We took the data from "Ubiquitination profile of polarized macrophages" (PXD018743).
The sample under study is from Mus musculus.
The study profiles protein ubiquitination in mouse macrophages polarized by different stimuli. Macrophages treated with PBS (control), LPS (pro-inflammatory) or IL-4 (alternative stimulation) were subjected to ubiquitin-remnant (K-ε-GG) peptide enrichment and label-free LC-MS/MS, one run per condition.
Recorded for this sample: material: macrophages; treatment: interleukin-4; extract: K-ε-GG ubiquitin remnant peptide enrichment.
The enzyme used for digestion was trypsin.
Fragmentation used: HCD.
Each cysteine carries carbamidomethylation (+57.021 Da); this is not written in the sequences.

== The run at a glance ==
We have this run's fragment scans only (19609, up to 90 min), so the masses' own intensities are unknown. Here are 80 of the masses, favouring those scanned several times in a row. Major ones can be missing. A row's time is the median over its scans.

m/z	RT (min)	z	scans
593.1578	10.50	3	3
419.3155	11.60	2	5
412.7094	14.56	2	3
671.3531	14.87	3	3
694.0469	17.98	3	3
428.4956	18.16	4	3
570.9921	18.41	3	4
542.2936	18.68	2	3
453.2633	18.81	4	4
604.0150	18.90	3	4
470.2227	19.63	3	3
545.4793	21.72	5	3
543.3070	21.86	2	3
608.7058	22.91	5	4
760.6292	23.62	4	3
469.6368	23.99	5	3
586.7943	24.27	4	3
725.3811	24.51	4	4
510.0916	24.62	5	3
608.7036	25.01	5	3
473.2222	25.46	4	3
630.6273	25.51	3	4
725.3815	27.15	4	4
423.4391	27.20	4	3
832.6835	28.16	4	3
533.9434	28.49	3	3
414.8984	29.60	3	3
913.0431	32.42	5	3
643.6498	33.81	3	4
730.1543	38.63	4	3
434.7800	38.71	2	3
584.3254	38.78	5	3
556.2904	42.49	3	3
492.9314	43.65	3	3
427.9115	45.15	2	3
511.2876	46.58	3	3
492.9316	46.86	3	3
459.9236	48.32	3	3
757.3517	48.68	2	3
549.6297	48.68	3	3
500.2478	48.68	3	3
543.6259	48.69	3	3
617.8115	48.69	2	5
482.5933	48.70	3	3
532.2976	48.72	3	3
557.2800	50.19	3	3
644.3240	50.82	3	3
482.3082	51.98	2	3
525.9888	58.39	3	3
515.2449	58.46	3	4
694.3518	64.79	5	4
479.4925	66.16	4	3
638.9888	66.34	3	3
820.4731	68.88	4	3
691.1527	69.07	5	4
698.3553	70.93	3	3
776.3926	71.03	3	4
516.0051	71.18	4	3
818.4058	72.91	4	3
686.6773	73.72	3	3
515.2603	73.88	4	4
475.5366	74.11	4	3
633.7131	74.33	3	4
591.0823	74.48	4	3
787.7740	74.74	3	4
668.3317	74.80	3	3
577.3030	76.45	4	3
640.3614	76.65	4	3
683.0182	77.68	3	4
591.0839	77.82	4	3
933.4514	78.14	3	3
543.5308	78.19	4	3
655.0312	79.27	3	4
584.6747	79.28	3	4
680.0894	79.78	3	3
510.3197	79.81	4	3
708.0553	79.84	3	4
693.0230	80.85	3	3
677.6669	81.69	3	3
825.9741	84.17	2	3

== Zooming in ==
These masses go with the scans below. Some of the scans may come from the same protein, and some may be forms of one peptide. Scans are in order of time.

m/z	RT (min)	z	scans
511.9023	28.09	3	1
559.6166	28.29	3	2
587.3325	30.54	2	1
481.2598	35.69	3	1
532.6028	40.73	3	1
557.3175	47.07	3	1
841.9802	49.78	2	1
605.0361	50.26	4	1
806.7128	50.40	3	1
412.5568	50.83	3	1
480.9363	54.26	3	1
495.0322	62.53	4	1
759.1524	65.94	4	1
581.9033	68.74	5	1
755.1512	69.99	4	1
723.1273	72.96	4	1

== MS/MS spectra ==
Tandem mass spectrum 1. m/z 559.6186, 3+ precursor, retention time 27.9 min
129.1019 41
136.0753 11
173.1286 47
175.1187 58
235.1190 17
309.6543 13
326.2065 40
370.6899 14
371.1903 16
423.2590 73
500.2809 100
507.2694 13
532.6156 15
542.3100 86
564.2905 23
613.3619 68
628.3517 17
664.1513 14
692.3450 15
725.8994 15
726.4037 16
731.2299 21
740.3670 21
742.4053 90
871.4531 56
Fragment ions:
mz,ion
175.1187,y1 +R
564.2905,y3 +M[Oxidation]K[GG]
692.3450,y4 +Q
500.2809,b4
613.3619,b5 +L
742.4053,b6 +E
871.4531,b7 +E
628.3517,y4-CH4SO
Rank 1: TRLELEENQM[Oxidation]K[GG]R (very strong, 99%)
From: ATP-binding cassette sub-family F member 2 (Abcf2, Q99LE6)

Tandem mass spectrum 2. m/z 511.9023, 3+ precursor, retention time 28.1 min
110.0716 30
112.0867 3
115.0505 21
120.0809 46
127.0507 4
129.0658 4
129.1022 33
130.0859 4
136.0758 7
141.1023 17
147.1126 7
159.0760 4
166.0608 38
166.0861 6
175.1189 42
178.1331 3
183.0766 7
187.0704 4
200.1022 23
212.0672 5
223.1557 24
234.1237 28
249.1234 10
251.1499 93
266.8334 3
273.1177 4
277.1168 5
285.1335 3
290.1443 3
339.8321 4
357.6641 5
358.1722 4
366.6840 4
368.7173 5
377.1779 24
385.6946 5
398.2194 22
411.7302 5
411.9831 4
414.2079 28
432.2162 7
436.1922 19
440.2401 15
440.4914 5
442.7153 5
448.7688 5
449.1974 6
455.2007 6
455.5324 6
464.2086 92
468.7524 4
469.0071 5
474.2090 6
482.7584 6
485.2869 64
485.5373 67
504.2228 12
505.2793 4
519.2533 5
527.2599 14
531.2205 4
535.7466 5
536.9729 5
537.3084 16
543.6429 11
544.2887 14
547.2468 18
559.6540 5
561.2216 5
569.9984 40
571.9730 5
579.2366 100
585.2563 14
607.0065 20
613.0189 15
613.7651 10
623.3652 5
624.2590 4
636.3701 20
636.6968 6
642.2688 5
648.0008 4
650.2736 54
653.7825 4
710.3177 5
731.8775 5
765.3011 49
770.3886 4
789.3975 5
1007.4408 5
Fragment ions:
mz,ion
175.1189,y1 +R
290.1443,y2 +D
377.1779,y3 +S
464.2086,y4 +S
579.2366,y5 +D
650.2736,y6 +A
765.3011,y7 +D
1007.4408,y8 +K[GG]
504.2228,y8 2+
474.2090,y11 3+ +HFE
251.1499,b2 +LH
398.2194,b3 +F
527.2599,b4 +E
442.7153,b6 2+ +K[GG]D
535.7466,b8 2+ +AD
273.1177,y2-NH3
561.2216,y5-H2O
223.1557,a2
159.0760,int. DA-CO
187.0704,int. DA
249.1234,int. FE-CO
277.1168,int. FE
285.1335,int. HF
358.1722,int. K[GG]D
519.2533,int. FEK[GG]
110.0716,imm. H
112.0867,imm. R-NH3
120.0809,imm. F
Rank 1: LHFEK[GG]DADSSDR (very strong, 99%)
From: Abasic site processing protein HMCES (Hmces, Q8R1M0)

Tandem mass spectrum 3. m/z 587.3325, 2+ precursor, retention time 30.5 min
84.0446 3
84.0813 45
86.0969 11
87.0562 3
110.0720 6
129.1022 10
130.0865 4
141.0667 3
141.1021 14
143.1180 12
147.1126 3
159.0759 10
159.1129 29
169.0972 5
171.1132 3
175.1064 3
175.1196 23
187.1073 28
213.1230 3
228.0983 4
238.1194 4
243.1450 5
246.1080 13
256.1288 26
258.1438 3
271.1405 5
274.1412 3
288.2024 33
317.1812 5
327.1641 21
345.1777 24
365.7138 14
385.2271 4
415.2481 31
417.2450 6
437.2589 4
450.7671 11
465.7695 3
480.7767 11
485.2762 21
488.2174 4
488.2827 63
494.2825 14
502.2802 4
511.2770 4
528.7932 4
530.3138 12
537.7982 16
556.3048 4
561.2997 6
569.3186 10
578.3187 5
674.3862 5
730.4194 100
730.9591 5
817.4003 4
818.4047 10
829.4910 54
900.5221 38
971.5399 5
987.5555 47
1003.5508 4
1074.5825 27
Fragment ions:
mz,ion
175.1196,y1 +R
288.2024,y2 +L
417.2450,y3 +E
488.2827,y4 +A
730.4194,y5 +K[GG]
365.7138,y5 2+
829.4910,y6 +V
415.2481,y6 2+
900.5221,y7 +A
450.7671,y7 2+
987.5555,y8 +S
494.2825,y8 2+
1074.5825,y9 +S
537.7982,y9 2+
187.1073,b2 +VS
274.1412,b3 +S
345.1777,b4 +A
485.2762,y8-H2O 2+
528.7932,y9-H2O 2+
169.0972,b2-H2O
256.1288,b3-H2O
327.1641,b4-H2O
159.1129,a2
317.1812,a4
141.0667,int. SA-H2O
143.1180,int. AV-CO
159.0759,int. SA
171.1132,int. AV
228.0983,int. SSA-H2O
246.1080,int. SSA
258.1438,int. SAV
556.3048,int. K[GG]AEL
84.0446,imm. E-H2O
86.0969,imm. L/I
Rank 1: VSSAVK[GG]AELR (very strong, 99%)
From: Serine/threonine-protein phosphatase 2A 65 kDa regulatory subunit A alpha isoform (Ppp2r1a, Q76MZ3)

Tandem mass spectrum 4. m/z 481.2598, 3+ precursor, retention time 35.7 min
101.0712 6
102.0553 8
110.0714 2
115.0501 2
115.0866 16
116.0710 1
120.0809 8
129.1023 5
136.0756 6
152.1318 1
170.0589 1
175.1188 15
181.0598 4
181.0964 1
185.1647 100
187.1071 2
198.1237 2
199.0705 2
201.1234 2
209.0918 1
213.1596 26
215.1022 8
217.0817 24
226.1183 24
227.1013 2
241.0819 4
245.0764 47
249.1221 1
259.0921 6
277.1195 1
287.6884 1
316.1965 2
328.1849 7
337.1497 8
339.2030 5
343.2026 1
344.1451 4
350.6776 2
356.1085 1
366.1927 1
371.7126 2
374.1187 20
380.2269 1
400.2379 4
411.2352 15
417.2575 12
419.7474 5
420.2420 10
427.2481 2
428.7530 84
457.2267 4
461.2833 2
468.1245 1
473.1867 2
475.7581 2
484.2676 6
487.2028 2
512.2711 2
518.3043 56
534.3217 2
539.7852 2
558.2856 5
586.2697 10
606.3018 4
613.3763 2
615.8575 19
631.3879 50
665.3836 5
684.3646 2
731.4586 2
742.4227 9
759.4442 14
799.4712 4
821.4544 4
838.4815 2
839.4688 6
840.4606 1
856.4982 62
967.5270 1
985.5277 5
Fragment ions:
mz,ion
175.1188,y1 +R
417.2575,y2 +K[GG]
518.3043,y3 +T
631.3879,y4 +L
316.1965,y4 2+
759.4442,y5 +Q
380.2269,y5 2+
856.4982,y6 +P
428.7530,y6 2+
213.1596,b2 +LV
328.1849,b3 +D
457.2267,b4 +E
586.2697,b5 +E
613.3763,y4-H2O
742.4227,y5-NH3
371.7126,y5-NH3 2+
838.4815,y6-H2O
839.4688,y6-NH3
419.7474,y6-H2O 2+
420.2420,y6-NH3 2+
967.5270,y7-H2O
484.2676,y7-H2O 2+
606.3018,y9-H2O 2+
185.1647,a2
187.1071,int. VD-CO
198.1237,int. PQ-CO
209.0918,int. EP-H2O
215.1022,int. VD
217.0817,int. DE-CO
226.1183,int. PQ
227.1013,int. EP
241.0819,int. EE-H2O
245.0764,int. DE
259.0921,int. EE
339.2030,int. PQL
344.1451,int. VDE
356.1085,int. DEE-H2O
374.1187,int. DEE
473.1867,int. VDEE
101.0712,imm. Q
102.0553,imm. E
Rank 1: LVDEEPQLTK[GG]R (very strong, 99%)
From: ATP-binding cassette sub-family F member 2 (Abcf2, Q99LE6)

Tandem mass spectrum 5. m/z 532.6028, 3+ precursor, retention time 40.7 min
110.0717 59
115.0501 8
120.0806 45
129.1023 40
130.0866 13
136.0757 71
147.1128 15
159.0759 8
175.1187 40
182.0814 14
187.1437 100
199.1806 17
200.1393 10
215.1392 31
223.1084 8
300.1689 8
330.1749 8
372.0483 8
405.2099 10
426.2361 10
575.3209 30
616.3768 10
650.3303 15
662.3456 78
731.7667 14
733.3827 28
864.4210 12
Fragment ions:
mz,ion
175.1187,y1 +R
405.2099,y3 +TE
575.3209,y5 +GL
662.3456,y6 +S
733.3827,y7 +A
864.4210,y8 +M
215.1392,b2 +TL
187.1437,a2
159.0759,int. AS
Rank 1: TLQK[GG]M[Oxidation]MASGLTER (strong, 90%); alternatively TLQK[GG]MM[Oxidation]ASGLTER (very weak, 5%)
Too few site-determining ions to place the modification firmly.
From: ATP-binding cassette sub-family F member 2 (Abcf2, Q99LE6)

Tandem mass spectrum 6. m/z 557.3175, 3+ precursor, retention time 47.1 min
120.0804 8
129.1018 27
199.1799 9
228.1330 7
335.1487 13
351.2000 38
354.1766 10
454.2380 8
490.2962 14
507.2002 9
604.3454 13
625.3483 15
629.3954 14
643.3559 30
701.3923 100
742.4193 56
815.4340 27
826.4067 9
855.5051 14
Fragment ions:
mz,ion
490.2962,y3 +K[GG]TK
604.3454,y4 +N
701.3923,y5 +P
351.2000,y5 2+
815.4340,y6 +N
643.3559,b6
742.4193,b7 +V
855.5051,b8 +L
129.1018,y1-H2O
625.3483,b6-H2O
228.1330,int. LN
454.2380,int. PNK[GG]
Rank 1: KAWGISVLNPNK[GG]TK (strong, 85%); alternatively KAWGISVLNPNKTK[GG] (very weak, 5%)
Too few site-determining ions to place the modification firmly.
From: Macrosialin (Cd68, P31996)

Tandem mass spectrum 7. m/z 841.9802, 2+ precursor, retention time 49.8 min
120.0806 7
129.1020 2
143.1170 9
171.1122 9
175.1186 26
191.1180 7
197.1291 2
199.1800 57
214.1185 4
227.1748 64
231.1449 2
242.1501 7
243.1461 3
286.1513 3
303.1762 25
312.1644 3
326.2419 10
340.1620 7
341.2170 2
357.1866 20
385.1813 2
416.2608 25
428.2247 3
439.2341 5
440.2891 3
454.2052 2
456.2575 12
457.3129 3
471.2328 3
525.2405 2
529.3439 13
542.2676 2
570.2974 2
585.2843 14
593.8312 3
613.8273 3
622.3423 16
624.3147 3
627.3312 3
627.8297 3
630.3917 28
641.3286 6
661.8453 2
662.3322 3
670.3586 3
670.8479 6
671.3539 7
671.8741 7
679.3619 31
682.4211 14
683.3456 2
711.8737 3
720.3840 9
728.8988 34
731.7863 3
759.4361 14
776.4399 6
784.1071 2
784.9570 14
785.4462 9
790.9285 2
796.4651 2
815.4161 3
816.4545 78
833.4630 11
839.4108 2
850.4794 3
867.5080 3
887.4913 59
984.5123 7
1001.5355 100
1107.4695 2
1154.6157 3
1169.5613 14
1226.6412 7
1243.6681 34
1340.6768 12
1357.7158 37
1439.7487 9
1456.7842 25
Fragment ions:
mz,ion
175.1186,y1 +R
303.1762,y2 +Q
416.2608,y3 +L
529.3439,y4 +L
630.3917,y5 +T
759.4361,y6 +E
816.4545,y7 +G
887.4913,y8 +A
1001.5355,y9 +N
1243.6681,y10 +K[GG]
622.3423,y10 2+
1357.7158,y11 +N
679.3619,y11 2+
1456.7842,y12 +V
728.8988,y12 2+
785.4462,y13 2+ +I
227.1748,b2 +LI
326.2419,b3 +V
440.2891,b4 +N
682.4211,b5 +K[GG]
796.4651,b6 +N
867.5080,b7 +A
1154.6157,b10 +GET
286.1513,y2-NH3
984.5123,y9-NH3
1226.6412,y10-NH3
613.8273,y10-NH3 2+
1340.6768,y11-NH3
670.3586,y11-H2O 2+
670.8479,y11-NH3 2+
1439.7487,y12-NH3
720.3840,y12-NH3 2+
776.4399,y13-H2O 2+
850.4794,b7-NH3
199.1800,a2
833.4630,precursor-NH3 2+
214.1185,int. VN
242.1501,int. LQ
357.1866,int. NK[GG]
428.2247,int. K[GG]NA
456.2575,int. VNK[GG]
471.2328,int. NK[GG]N
542.2676,int. NK[GG]NA
570.2974,int. VNK[GG]N
671.3539,y11-NH3 2+ isotope
Rank 1: LIVNK[GG]NAGETLLQR (very strong, 99%)
From: BCL-6 corepressor-like protein 1 (Bcorl1, A2AQH4) (or a close relative)

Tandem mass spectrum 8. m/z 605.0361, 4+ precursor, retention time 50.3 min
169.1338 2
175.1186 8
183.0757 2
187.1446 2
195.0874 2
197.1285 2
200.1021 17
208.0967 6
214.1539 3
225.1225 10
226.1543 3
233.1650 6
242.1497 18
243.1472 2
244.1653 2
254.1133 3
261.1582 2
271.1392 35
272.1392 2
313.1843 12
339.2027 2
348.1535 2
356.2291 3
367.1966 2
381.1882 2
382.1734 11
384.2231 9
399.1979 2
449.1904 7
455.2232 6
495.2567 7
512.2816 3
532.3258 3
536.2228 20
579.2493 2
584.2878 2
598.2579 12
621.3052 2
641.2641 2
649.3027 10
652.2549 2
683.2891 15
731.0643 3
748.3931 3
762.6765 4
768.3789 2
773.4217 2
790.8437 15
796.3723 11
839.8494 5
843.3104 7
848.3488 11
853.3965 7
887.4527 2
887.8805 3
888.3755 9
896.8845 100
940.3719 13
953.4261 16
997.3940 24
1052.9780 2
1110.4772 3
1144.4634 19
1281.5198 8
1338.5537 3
Fragment ions:
mz,ion
175.1186,y1 +R
449.1904,y3 +CN
536.2228,y4 +S
683.2891,y5 +F
940.3719,y7 +PC
997.3940,y8 +G
1144.4634,y9 +F
1281.5198,y10 +H
641.2641,y10 2+
1338.5537,y11 +G
790.8437,y12 2+ +K[GG]
848.3488,y13 2+ +D
896.8845,y14 2+ +P
598.2579,y14 3+
953.4261,y15 2+ +L
1052.9780,y17 2+ +AQ
242.1497,b2 +LQ
313.1843,b3 +A
384.2231,b4 +A
512.2816,b5 +Q
839.8494,y13-NH3 2+
887.8805,y14-H2O 2+
888.3755,y14-NH3 2+
225.1225,b2-NH3
367.1966,b4-NH3
495.2567,b5-NH3
214.1539,a2
356.2291,a4
195.0874,int. GH
200.1021,int. QA
271.1392,int. QAA
339.2027,int. QLP
399.1979,int. QAAQ
455.2232,int. PDK[GG]
584.2878,int. K[GG]GHF
649.3027,int. PDK[GG]GH
796.3723,int. PDK[GG]GHF
Rank 1: LQAAQLPDK[GG]GHFGPCFSCNR (very strong, 99%)
From: Macrosialin (Cd68, P31996)

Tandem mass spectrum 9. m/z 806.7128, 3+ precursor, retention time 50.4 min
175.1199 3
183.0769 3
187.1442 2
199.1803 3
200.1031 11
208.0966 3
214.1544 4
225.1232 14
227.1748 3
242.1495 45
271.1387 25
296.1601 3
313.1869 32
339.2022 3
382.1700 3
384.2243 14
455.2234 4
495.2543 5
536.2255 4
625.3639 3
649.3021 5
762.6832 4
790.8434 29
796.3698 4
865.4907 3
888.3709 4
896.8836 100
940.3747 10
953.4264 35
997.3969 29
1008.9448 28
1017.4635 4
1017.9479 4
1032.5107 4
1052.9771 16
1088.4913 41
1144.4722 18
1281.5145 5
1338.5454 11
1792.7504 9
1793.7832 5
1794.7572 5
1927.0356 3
Fragment ions:
mz,ion
175.1199,y1 +R
536.2255,y4 +SCN
940.3747,y7 +PCF
997.3969,y8 +G
1144.4722,y9 +F
1281.5145,y10 +H
1338.5454,y11 +G
790.8434,y12 2+ +K[GG]
1792.7504,y14 +PD
896.8836,y14 2+
953.4264,y15 2+ +L
1017.4635,y16 2+ +Q
1052.9771,y17 2+ +A
1088.4913,y18 2+ +A
242.1495,b2 +LQ
313.1869,b3 +A
384.2243,b4 +A
625.3639,b6 +QL
888.3709,y14-NH3 2+
1008.9448,y16-NH3 2+
225.1232,b2-NH3
296.1601,b3-NH3
495.2543,b5-NH3
214.1544,a2
200.1031,int. QA
271.1387,int. QAA
339.2022,int. QLP
455.2234,int. PDK[GG]
649.3021,int. PDK[GG]GH
796.3698,int. PDK[GG]GHF
Rank 1: LQAAQLPDK[GG]GHFGPCFSCNR selected as M+1 (very strong, 99%)
From: Macrosialin (Cd68, P31996)

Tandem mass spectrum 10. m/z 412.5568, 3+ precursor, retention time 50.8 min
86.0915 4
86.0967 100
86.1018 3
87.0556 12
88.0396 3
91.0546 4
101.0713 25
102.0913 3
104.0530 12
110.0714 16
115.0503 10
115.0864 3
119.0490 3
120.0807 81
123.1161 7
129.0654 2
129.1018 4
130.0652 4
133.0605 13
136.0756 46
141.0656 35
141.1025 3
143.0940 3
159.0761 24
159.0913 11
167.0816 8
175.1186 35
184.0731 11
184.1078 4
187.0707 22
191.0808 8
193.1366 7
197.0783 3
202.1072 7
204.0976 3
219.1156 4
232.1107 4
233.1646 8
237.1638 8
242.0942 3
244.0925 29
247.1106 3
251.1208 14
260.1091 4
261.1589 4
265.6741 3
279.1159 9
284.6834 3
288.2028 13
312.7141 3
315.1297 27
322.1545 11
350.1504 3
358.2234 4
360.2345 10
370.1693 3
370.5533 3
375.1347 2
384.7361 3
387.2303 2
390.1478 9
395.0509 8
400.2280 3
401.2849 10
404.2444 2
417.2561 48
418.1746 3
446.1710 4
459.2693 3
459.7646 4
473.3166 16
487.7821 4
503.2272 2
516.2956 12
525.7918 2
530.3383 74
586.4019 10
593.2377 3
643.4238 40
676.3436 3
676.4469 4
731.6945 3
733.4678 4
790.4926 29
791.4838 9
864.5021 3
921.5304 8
Fragment ions:
mz,ion
175.1186,y1 +R
417.2561,y2 +K[GG]
530.3383,y3 +L
265.6741,y3 2+
643.4238,y4 +I
593.2377,b5
400.2280,y2-NH3
86.0967,imm. L/I
88.0396,imm. D
120.0807,imm. F
Rank 1: GFCIDILK[GG]R (moderate, 65%); alternatively anything else (very weak, 35%)
From: Glutamate receptor ionotropic, NMDA 2D (Grin2d, Q03391), if the peptide is right

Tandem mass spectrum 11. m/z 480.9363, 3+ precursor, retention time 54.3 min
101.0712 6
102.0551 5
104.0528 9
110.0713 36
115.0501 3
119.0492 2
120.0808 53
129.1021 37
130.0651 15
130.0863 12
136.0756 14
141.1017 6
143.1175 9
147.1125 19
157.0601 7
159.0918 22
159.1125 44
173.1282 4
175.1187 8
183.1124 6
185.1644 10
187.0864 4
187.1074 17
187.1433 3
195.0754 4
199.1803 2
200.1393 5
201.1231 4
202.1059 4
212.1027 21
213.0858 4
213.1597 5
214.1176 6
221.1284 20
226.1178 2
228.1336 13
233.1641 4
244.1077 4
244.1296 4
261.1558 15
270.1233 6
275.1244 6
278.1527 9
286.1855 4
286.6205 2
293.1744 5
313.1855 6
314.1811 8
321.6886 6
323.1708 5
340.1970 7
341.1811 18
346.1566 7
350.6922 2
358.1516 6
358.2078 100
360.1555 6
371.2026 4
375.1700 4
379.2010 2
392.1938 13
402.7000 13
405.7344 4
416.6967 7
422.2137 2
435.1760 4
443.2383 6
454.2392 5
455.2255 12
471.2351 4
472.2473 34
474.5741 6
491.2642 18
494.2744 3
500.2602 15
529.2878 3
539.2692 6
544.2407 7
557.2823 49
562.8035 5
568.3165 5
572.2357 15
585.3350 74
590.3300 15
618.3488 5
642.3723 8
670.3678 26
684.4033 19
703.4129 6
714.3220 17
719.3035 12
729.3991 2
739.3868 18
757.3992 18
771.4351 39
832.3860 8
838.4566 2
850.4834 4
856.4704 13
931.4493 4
Fragment ions:
mz,ion
147.1125,y1 +K
261.1558,y2 +N
358.2078,y3 +P
472.2473,y4 +N
585.3350,y5 +L
293.1744,y5 2+
684.4033,y6 +V
771.4351,y7 +S
314.1811,b2 +K[GG]A
500.2602,b3 +W
557.2823,b4 +G
670.3678,b5 +I
757.3992,b6 +S
379.2010,b6 2+
856.4704,b7 +V
129.1021,y1-H2O
130.0863,y1-NH3
244.1296,y2-NH3
340.1970,y3-H2O
341.1811,y3-NH3
454.2392,y4-H2O
455.2255,y4-NH3
539.2692,b4-H2O
739.3868,b6-H2O
838.4566,b7-H2O
286.1855,a2
529.2878,a4
642.3723,a5
729.3991,a6
159.1125,int. SV-CO
173.1282,int. IS-CO
183.1124,int. IS-H2O
185.1644,int. VL-CO
187.1074,int. SV
200.1393,int. LN-CO
201.1231,int. IS
212.1027,int. NP
213.1597,int. VL
228.1336,int. LN
244.1077,int. WG
159.0918,imm. W
Rank 1: K[GG]AWGISVLNPNK (very strong, 99%)
From: Macrosialin (Cd68, P31996)

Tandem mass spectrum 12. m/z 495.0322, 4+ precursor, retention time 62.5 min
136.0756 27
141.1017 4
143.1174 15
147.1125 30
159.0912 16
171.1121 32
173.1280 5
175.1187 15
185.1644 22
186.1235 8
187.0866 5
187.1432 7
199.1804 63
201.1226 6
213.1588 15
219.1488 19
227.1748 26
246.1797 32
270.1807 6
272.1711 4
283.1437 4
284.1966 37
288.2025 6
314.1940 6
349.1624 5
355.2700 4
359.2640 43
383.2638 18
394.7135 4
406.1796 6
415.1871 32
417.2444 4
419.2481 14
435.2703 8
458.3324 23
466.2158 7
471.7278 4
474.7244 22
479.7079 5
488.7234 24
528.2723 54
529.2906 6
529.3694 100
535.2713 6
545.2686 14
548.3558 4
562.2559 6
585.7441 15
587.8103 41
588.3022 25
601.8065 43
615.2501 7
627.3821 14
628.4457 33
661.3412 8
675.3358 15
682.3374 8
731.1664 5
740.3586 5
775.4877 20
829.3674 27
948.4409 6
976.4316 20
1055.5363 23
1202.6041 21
Fragment ions:
mz,ion
147.1125,y1 +K
246.1797,y2 +V
359.2640,y3 +L
458.3324,y4 +V
529.3694,y5 +A
227.1748,b2 +IL
1055.5363,b10
528.2723,b10 2+
1202.6041,b11 +F
601.8065,b11 2+
675.3358,b12 2+ +F
199.1804,a2
143.1174,int. VA-CO
171.1121,int. VA
185.1644,int. VL-CO
213.1588,int. VL
270.1807,int. VAV
284.1966,int. AVL
383.2638,int. VAVL
Rank 1: ILPHHQNTGGFFVAVLVK (very strong, 99%)
From: RNA cytosine C(5)-methyltransferase NSUN2 (Nsun2, Q1HFZ0)

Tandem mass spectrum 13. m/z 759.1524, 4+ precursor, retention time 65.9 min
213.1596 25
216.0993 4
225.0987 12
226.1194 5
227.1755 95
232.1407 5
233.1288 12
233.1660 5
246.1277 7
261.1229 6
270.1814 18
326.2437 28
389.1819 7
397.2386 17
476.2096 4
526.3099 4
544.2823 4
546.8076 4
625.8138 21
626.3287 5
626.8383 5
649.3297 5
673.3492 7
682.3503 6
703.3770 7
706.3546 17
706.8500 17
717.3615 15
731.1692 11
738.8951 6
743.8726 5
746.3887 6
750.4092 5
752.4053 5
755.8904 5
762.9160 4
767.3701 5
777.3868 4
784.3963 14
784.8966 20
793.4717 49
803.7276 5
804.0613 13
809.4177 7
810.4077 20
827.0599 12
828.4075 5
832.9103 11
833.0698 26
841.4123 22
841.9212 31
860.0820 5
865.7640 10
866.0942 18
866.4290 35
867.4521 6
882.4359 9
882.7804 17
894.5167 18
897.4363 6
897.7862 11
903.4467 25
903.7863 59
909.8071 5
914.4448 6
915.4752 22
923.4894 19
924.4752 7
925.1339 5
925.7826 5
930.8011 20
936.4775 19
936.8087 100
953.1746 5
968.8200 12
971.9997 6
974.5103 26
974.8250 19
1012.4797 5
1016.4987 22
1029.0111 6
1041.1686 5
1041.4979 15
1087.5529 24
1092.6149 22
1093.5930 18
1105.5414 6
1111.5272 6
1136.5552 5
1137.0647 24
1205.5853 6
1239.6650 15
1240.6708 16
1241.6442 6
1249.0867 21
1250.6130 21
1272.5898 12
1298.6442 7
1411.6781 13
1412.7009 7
Fragment ions:
mz,ion
526.3099,y4
673.3492,y5 +M[Oxidation]
810.4077,y6 +H
923.4894,y7 +I
626.3287,y10 2+ +TNI
1411.6781,y11 +C
706.3546,y11 2+
755.8904,y12 2+ +V
784.3963,y13 2+ +G
841.4123,y14 2+ +N
1029.0111,y17 2+ +DFL
1136.5552,y19 2+ +SQ
803.7276,y20 3+ +H
865.7640,y22 3+ +VS
903.4467,y23 3+ +L
936.4775,y24 3+ +V
227.1755,b2 +IL
326.2437,b3 +V
1092.6149,b10
546.8076,b10 2+
1239.6650,b11 +F
882.4359,b23 3+
809.4177,y14-CH4SO 2+
832.9103,y14-NH3 2+
706.8500,y11 2+ isotope
784.8966,y13 2+ isotope
804.0613,y20 3+ isotope
841.9212,y14 2+ isotope
866.0942,y22 3+ isotope
866.4290,y22 3+ 2nd isotope
903.7863,y23 3+ isotope
1240.6708,b11 isotope
Rank 1: ILVLVSHSQDFLNGVCTNIIHM[Oxidation]HNKK (very strong, 99%)
From: ATP-binding cassette sub-family F member 2 (Abcf2, Q99LE6)

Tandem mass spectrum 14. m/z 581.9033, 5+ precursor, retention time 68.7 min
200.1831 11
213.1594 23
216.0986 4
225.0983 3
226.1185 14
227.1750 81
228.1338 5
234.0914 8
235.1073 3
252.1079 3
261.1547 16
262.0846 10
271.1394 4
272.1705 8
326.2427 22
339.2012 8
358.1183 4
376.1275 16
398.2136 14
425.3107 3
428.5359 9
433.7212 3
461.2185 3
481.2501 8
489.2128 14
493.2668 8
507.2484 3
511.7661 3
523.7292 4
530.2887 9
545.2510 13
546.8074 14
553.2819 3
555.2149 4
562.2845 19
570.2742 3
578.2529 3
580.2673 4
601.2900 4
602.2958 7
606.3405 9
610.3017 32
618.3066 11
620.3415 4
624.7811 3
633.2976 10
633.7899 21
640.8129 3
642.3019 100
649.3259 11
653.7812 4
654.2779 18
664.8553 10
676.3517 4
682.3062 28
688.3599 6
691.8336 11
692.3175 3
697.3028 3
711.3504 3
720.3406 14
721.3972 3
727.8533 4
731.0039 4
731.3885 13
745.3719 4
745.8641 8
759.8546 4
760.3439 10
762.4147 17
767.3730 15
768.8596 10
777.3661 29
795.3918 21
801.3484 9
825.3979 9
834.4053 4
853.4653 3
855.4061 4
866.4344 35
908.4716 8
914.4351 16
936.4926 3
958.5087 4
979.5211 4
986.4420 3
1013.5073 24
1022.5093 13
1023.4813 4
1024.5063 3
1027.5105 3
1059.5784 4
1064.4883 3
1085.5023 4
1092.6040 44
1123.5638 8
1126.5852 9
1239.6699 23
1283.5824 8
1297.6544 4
Against scan 13, this peptide measures about 128.10 Da lighter. The peaks in common include that scan's b2, b3, b10, b10 2+ and b11. Shifted by that mass, divided by the ion's charge: scan 13's y4 to 398.2136 (y3 here), y5 to 545.2510 (y4 here), y6 to 682.3062 (y5 here), y7 to 795.3918 (y6 here), y10 2+ to 562.2845 (y9 2+ here).
Fragment ions:
mz,ion
261.1547,y2 +NK
398.2136,y3 +H
545.2510,y4 +M[Oxidation]
682.3062,y5 +H
795.3918,y6 +I
908.4716,y7 +I
1022.5093,y8 +N
511.7661,y8 2+
1123.5638,y9 +T
562.2845,y9 2+
1283.5824,y10 +C
642.3019,y10 2+
428.5359,y10 3+
691.8336,y11 2+ +V
720.3406,y12 2+ +G
777.3661,y13 2+ +N
227.1750,b2 +IL
326.2427,b3 +V
1092.6040,b10
546.8074,b10 2+
1239.6699,b11 +F
620.3415,b11 2+
762.4147,b14 2+ +LNG
481.2501,y4-CH4SO
618.3066,y5-CH4SO
731.3885,y6-CH4SO
530.2887,y9-CH4SO 2+
553.2819,y9-H2O 2+
610.3017,y10-CH4SO 2+
633.2976,y10-H2O 2+
633.7899,y10-NH3 2+
745.3719,y13-CH4SO 2+
768.8596,y13-NH3 2+
825.3979,y14-NH3 2+
213.1594,int. LV
216.0986,int. SQ
225.0983,int. SH
228.1338,int. LN
234.0914,int. CT-CO
252.1079,int. HN
262.0846,int. CT
271.1394,int. NGV
358.1183,int. CTN-H2O
376.1275,int. CTN
425.3107,int. LVLV
489.2128,int. CTNI
Rank 1: ILVLVSHSQDFLNGVCTNIIHM[Oxidation]HNK (very strong, 99%)
From: ATP-binding cassette sub-family F member 2 (Abcf2, Q99LE6)

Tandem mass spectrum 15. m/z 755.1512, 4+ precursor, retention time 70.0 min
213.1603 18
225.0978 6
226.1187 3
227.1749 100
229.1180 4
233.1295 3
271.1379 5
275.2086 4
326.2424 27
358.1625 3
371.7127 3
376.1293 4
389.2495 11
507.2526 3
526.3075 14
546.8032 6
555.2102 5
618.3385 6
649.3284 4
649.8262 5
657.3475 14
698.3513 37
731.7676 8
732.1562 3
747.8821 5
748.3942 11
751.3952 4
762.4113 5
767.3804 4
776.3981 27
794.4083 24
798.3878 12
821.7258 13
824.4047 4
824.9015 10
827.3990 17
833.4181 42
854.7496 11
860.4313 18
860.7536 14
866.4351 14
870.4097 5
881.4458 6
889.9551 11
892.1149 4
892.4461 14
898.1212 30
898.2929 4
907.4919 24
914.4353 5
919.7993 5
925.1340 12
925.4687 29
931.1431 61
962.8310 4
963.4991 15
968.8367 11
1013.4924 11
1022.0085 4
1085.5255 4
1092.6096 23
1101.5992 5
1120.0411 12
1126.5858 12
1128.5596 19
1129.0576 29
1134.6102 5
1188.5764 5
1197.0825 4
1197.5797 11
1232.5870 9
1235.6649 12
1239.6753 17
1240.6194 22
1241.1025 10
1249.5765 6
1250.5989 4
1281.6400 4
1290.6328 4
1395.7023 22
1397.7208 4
Compared with scan 13, this peptide measures about 16.00 Da lighter. Shared peaks include that scan's b2, b3, b10, b10 2+, b11 and y4. Shifted by that mass, divided by the ion's charge: that scan's y5 to 657.3475, y6 to 794.4083, y7 to 907.4919, y10 2+ to 618.3385, y11 to 1395.7023.
Fragment ions:
mz,ion
275.2086,y2 +KK
389.2495,y3 +N
526.3075,y4 +H
657.3475,y5 +M
794.4083,y6 +H
907.4919,y7 +I
1134.6102,y9 +NI
1235.6649,y10 +T
618.3385,y10 2+
1395.7023,y11 +C
698.3513,y11 2+
747.8821,y12 2+ +V
776.3981,y13 2+ +G
833.4181,y14 2+ +N
889.9551,y15 2+ +L
963.4991,y16 2+ +F
1128.5596,y19 2+ +SQD
1197.0825,y20 2+ +H
798.3878,y20 3+
1240.6194,y21 2+ +S
827.3990,y21 3+
860.4313,y22 3+ +V
898.1212,y23 3+ +L
931.1431,y24 3+ +V
968.8367,y25 3+ +L
227.1749,b2 +IL
326.2424,b3 +V
1092.6096,b10
546.8032,b10 2+
1239.6753,b11 +F
762.4113,b14 2+ +LNG
767.3804,y13-H2O 2+
824.4047,y14-H2O 2+
824.9015,y14-NH3 2+
881.4458,y15-NH3 2+
1120.0411,y19-NH3 2+
1188.5764,y20-NH3 2+
1281.6400,y22-NH3 2+
213.1603,int. LV
225.0978,int. SH
271.1379,int. NGV
376.1293,int. CTN
1129.0576,y19 2+ isotope
1197.5797,y20 2+ isotope
Rank 1: ILVLVSHSQDFLNGVCTNIIHMHNKK (very strong, 99%)
From: ATP-binding cassette sub-family F member 2 (Abcf2, Q99LE6)

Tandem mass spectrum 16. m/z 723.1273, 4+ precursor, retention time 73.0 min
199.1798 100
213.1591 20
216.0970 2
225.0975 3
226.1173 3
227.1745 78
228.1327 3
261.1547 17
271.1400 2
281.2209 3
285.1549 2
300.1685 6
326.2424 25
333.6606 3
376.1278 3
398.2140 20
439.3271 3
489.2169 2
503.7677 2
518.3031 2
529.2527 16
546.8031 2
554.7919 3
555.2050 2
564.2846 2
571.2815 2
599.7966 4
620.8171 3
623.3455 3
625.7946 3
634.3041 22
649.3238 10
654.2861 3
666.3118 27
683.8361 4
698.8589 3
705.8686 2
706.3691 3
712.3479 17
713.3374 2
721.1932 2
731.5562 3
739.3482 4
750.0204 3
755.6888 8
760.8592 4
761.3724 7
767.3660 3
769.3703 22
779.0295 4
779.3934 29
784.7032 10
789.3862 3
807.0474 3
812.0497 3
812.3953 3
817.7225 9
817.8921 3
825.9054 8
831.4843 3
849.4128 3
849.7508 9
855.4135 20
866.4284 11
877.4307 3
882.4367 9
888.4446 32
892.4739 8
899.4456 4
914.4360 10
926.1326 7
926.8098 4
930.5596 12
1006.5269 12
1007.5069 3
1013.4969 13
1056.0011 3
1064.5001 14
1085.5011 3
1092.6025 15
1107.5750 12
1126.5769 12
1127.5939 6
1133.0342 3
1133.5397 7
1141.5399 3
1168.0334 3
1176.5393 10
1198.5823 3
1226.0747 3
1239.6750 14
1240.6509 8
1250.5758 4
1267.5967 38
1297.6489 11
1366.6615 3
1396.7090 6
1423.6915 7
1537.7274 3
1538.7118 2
Relative to scan 14, the neutral mass is about 16.00 Da lighter. Recurring here: scan 14's b2, b3, b10, b10 2+, b11, y2 and y3. Shifted by that mass: scan 14's y4 to 529.2527, y5 to 666.3118, y6 to 779.3934, y7 to 892.4739, y8 to 1006.5269.
Fragment ions:
mz,ion
261.1547,y2 +NK
398.2140,y3 +H
529.2527,y4 +M
666.3118,y5 +H
333.6606,y5 2+
779.3934,y6 +I
892.4739,y7 +I
1006.5269,y8 +N
503.7677,y8 2+
1107.5750,y9 +T
1267.5967,y10 +C
634.3041,y10 2+
1366.6615,y11 +V
683.8361,y11 2+
1423.6915,y12 +G
712.3479,y12 2+
1537.7274,y13 +N
769.3703,y13 2+
825.9054,y14 2+ +L
899.4456,y15 2+ +F
1064.5001,y18 2+ +SQD
1133.0342,y19 2+ +H
755.6888,y19 3+
1176.5393,y20 2+ +S
784.7032,y20 3+
1226.0747,y21 2+ +V
817.7225,y21 3+
855.4135,y22 3+ +L
888.4446,y23 3+ +V
926.1326,y24 3+ +L
227.1745,b2 +IL
326.2424,b3 +V
439.3271,b4 +L
1092.6025,b10
546.8031,b10 2+
1239.6750,b11 +F
1250.5758,y10-NH3
625.7946,y10-NH3 2+
760.8592,y13-NH3 2+
1056.0011,y18-NH3 2+
1168.0334,y20-NH3 2+
199.1798,a2
213.1591,int. LV
216.0970,int. SQ
225.0975,int. SH
228.1327,int. LN
271.1400,int. NGV
285.1549,int. LNG
376.1278,int. CTN
1133.5397,y19 2+ isotope
Rank 1: ILVLVSHSQDFLNGVCTNIIHMHNK (very strong, 99%)
From: ATP-binding cassette sub-family F member 2 (Abcf2, Q99LE6)

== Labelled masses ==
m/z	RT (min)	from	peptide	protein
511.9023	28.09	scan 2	LHFEK[GG]DADSSDR	Hmces
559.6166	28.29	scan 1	TRLELEENQM[Oxidation]K[GG]R	Abcf2
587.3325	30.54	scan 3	VSSAVK[GG]AELR	Ppp2r1a
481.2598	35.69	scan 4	LVDEEPQLTK[GG]R	Abcf2
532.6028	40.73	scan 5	TLQK[GG]M[Oxidation]MASGLTER (site uncertain)	Abcf2
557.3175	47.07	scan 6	KAWGISVLNPNK[GG]TK (site uncertain)	Cd68
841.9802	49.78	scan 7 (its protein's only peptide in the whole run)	LIVNK[GG]NAGETLLQR	Bcorl1 (or a close relative) (rests on one peptide)
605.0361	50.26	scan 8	LQAAQLPDK[GG]GHFGPCFSCNR	Cd68
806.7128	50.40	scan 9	LQAAQLPDK[GG]GHFGPCFSCNR selected as M+1	Cd68
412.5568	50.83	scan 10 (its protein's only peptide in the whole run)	GFCIDILK[GG]R (uncertain)	Grin2d, if the peptide is right (rests on one peptide)
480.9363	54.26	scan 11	K[GG]AWGISVLNPNK	Cd68
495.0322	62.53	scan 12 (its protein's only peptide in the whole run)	ILPHHQNTGGFFVAVLVK	Nsun2 (rests on one peptide)
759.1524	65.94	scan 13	ILVLVSHSQDFLNGVCTNIIHM[Oxidation]HNKK	Abcf2
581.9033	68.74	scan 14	ILVLVSHSQDFLNGVCTNIIHM[Oxidation]HNK	Abcf2
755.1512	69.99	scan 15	ILVLVSHSQDFLNGVCTNIIHMHNKK	Abcf2
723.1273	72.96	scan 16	ILVLVSHSQDFLNGVCTNIIHMHNK	Abcf2

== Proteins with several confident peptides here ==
- Scans 1, 4, 5, 13, 14, 15 and 16: 5 peptides of ATP-binding cassette sub-family F member 2 (Abcf2, Q99LE6). These scans cover residues 282-307, 321-332, 367-379 and 614-624 of its 628 residues.
- Scans 6, 8, 9 and 11: 3 peptides of Macrosialin (Cd68, P31996). These scans cover residues 159-172 and 269-288 of its 326 residues.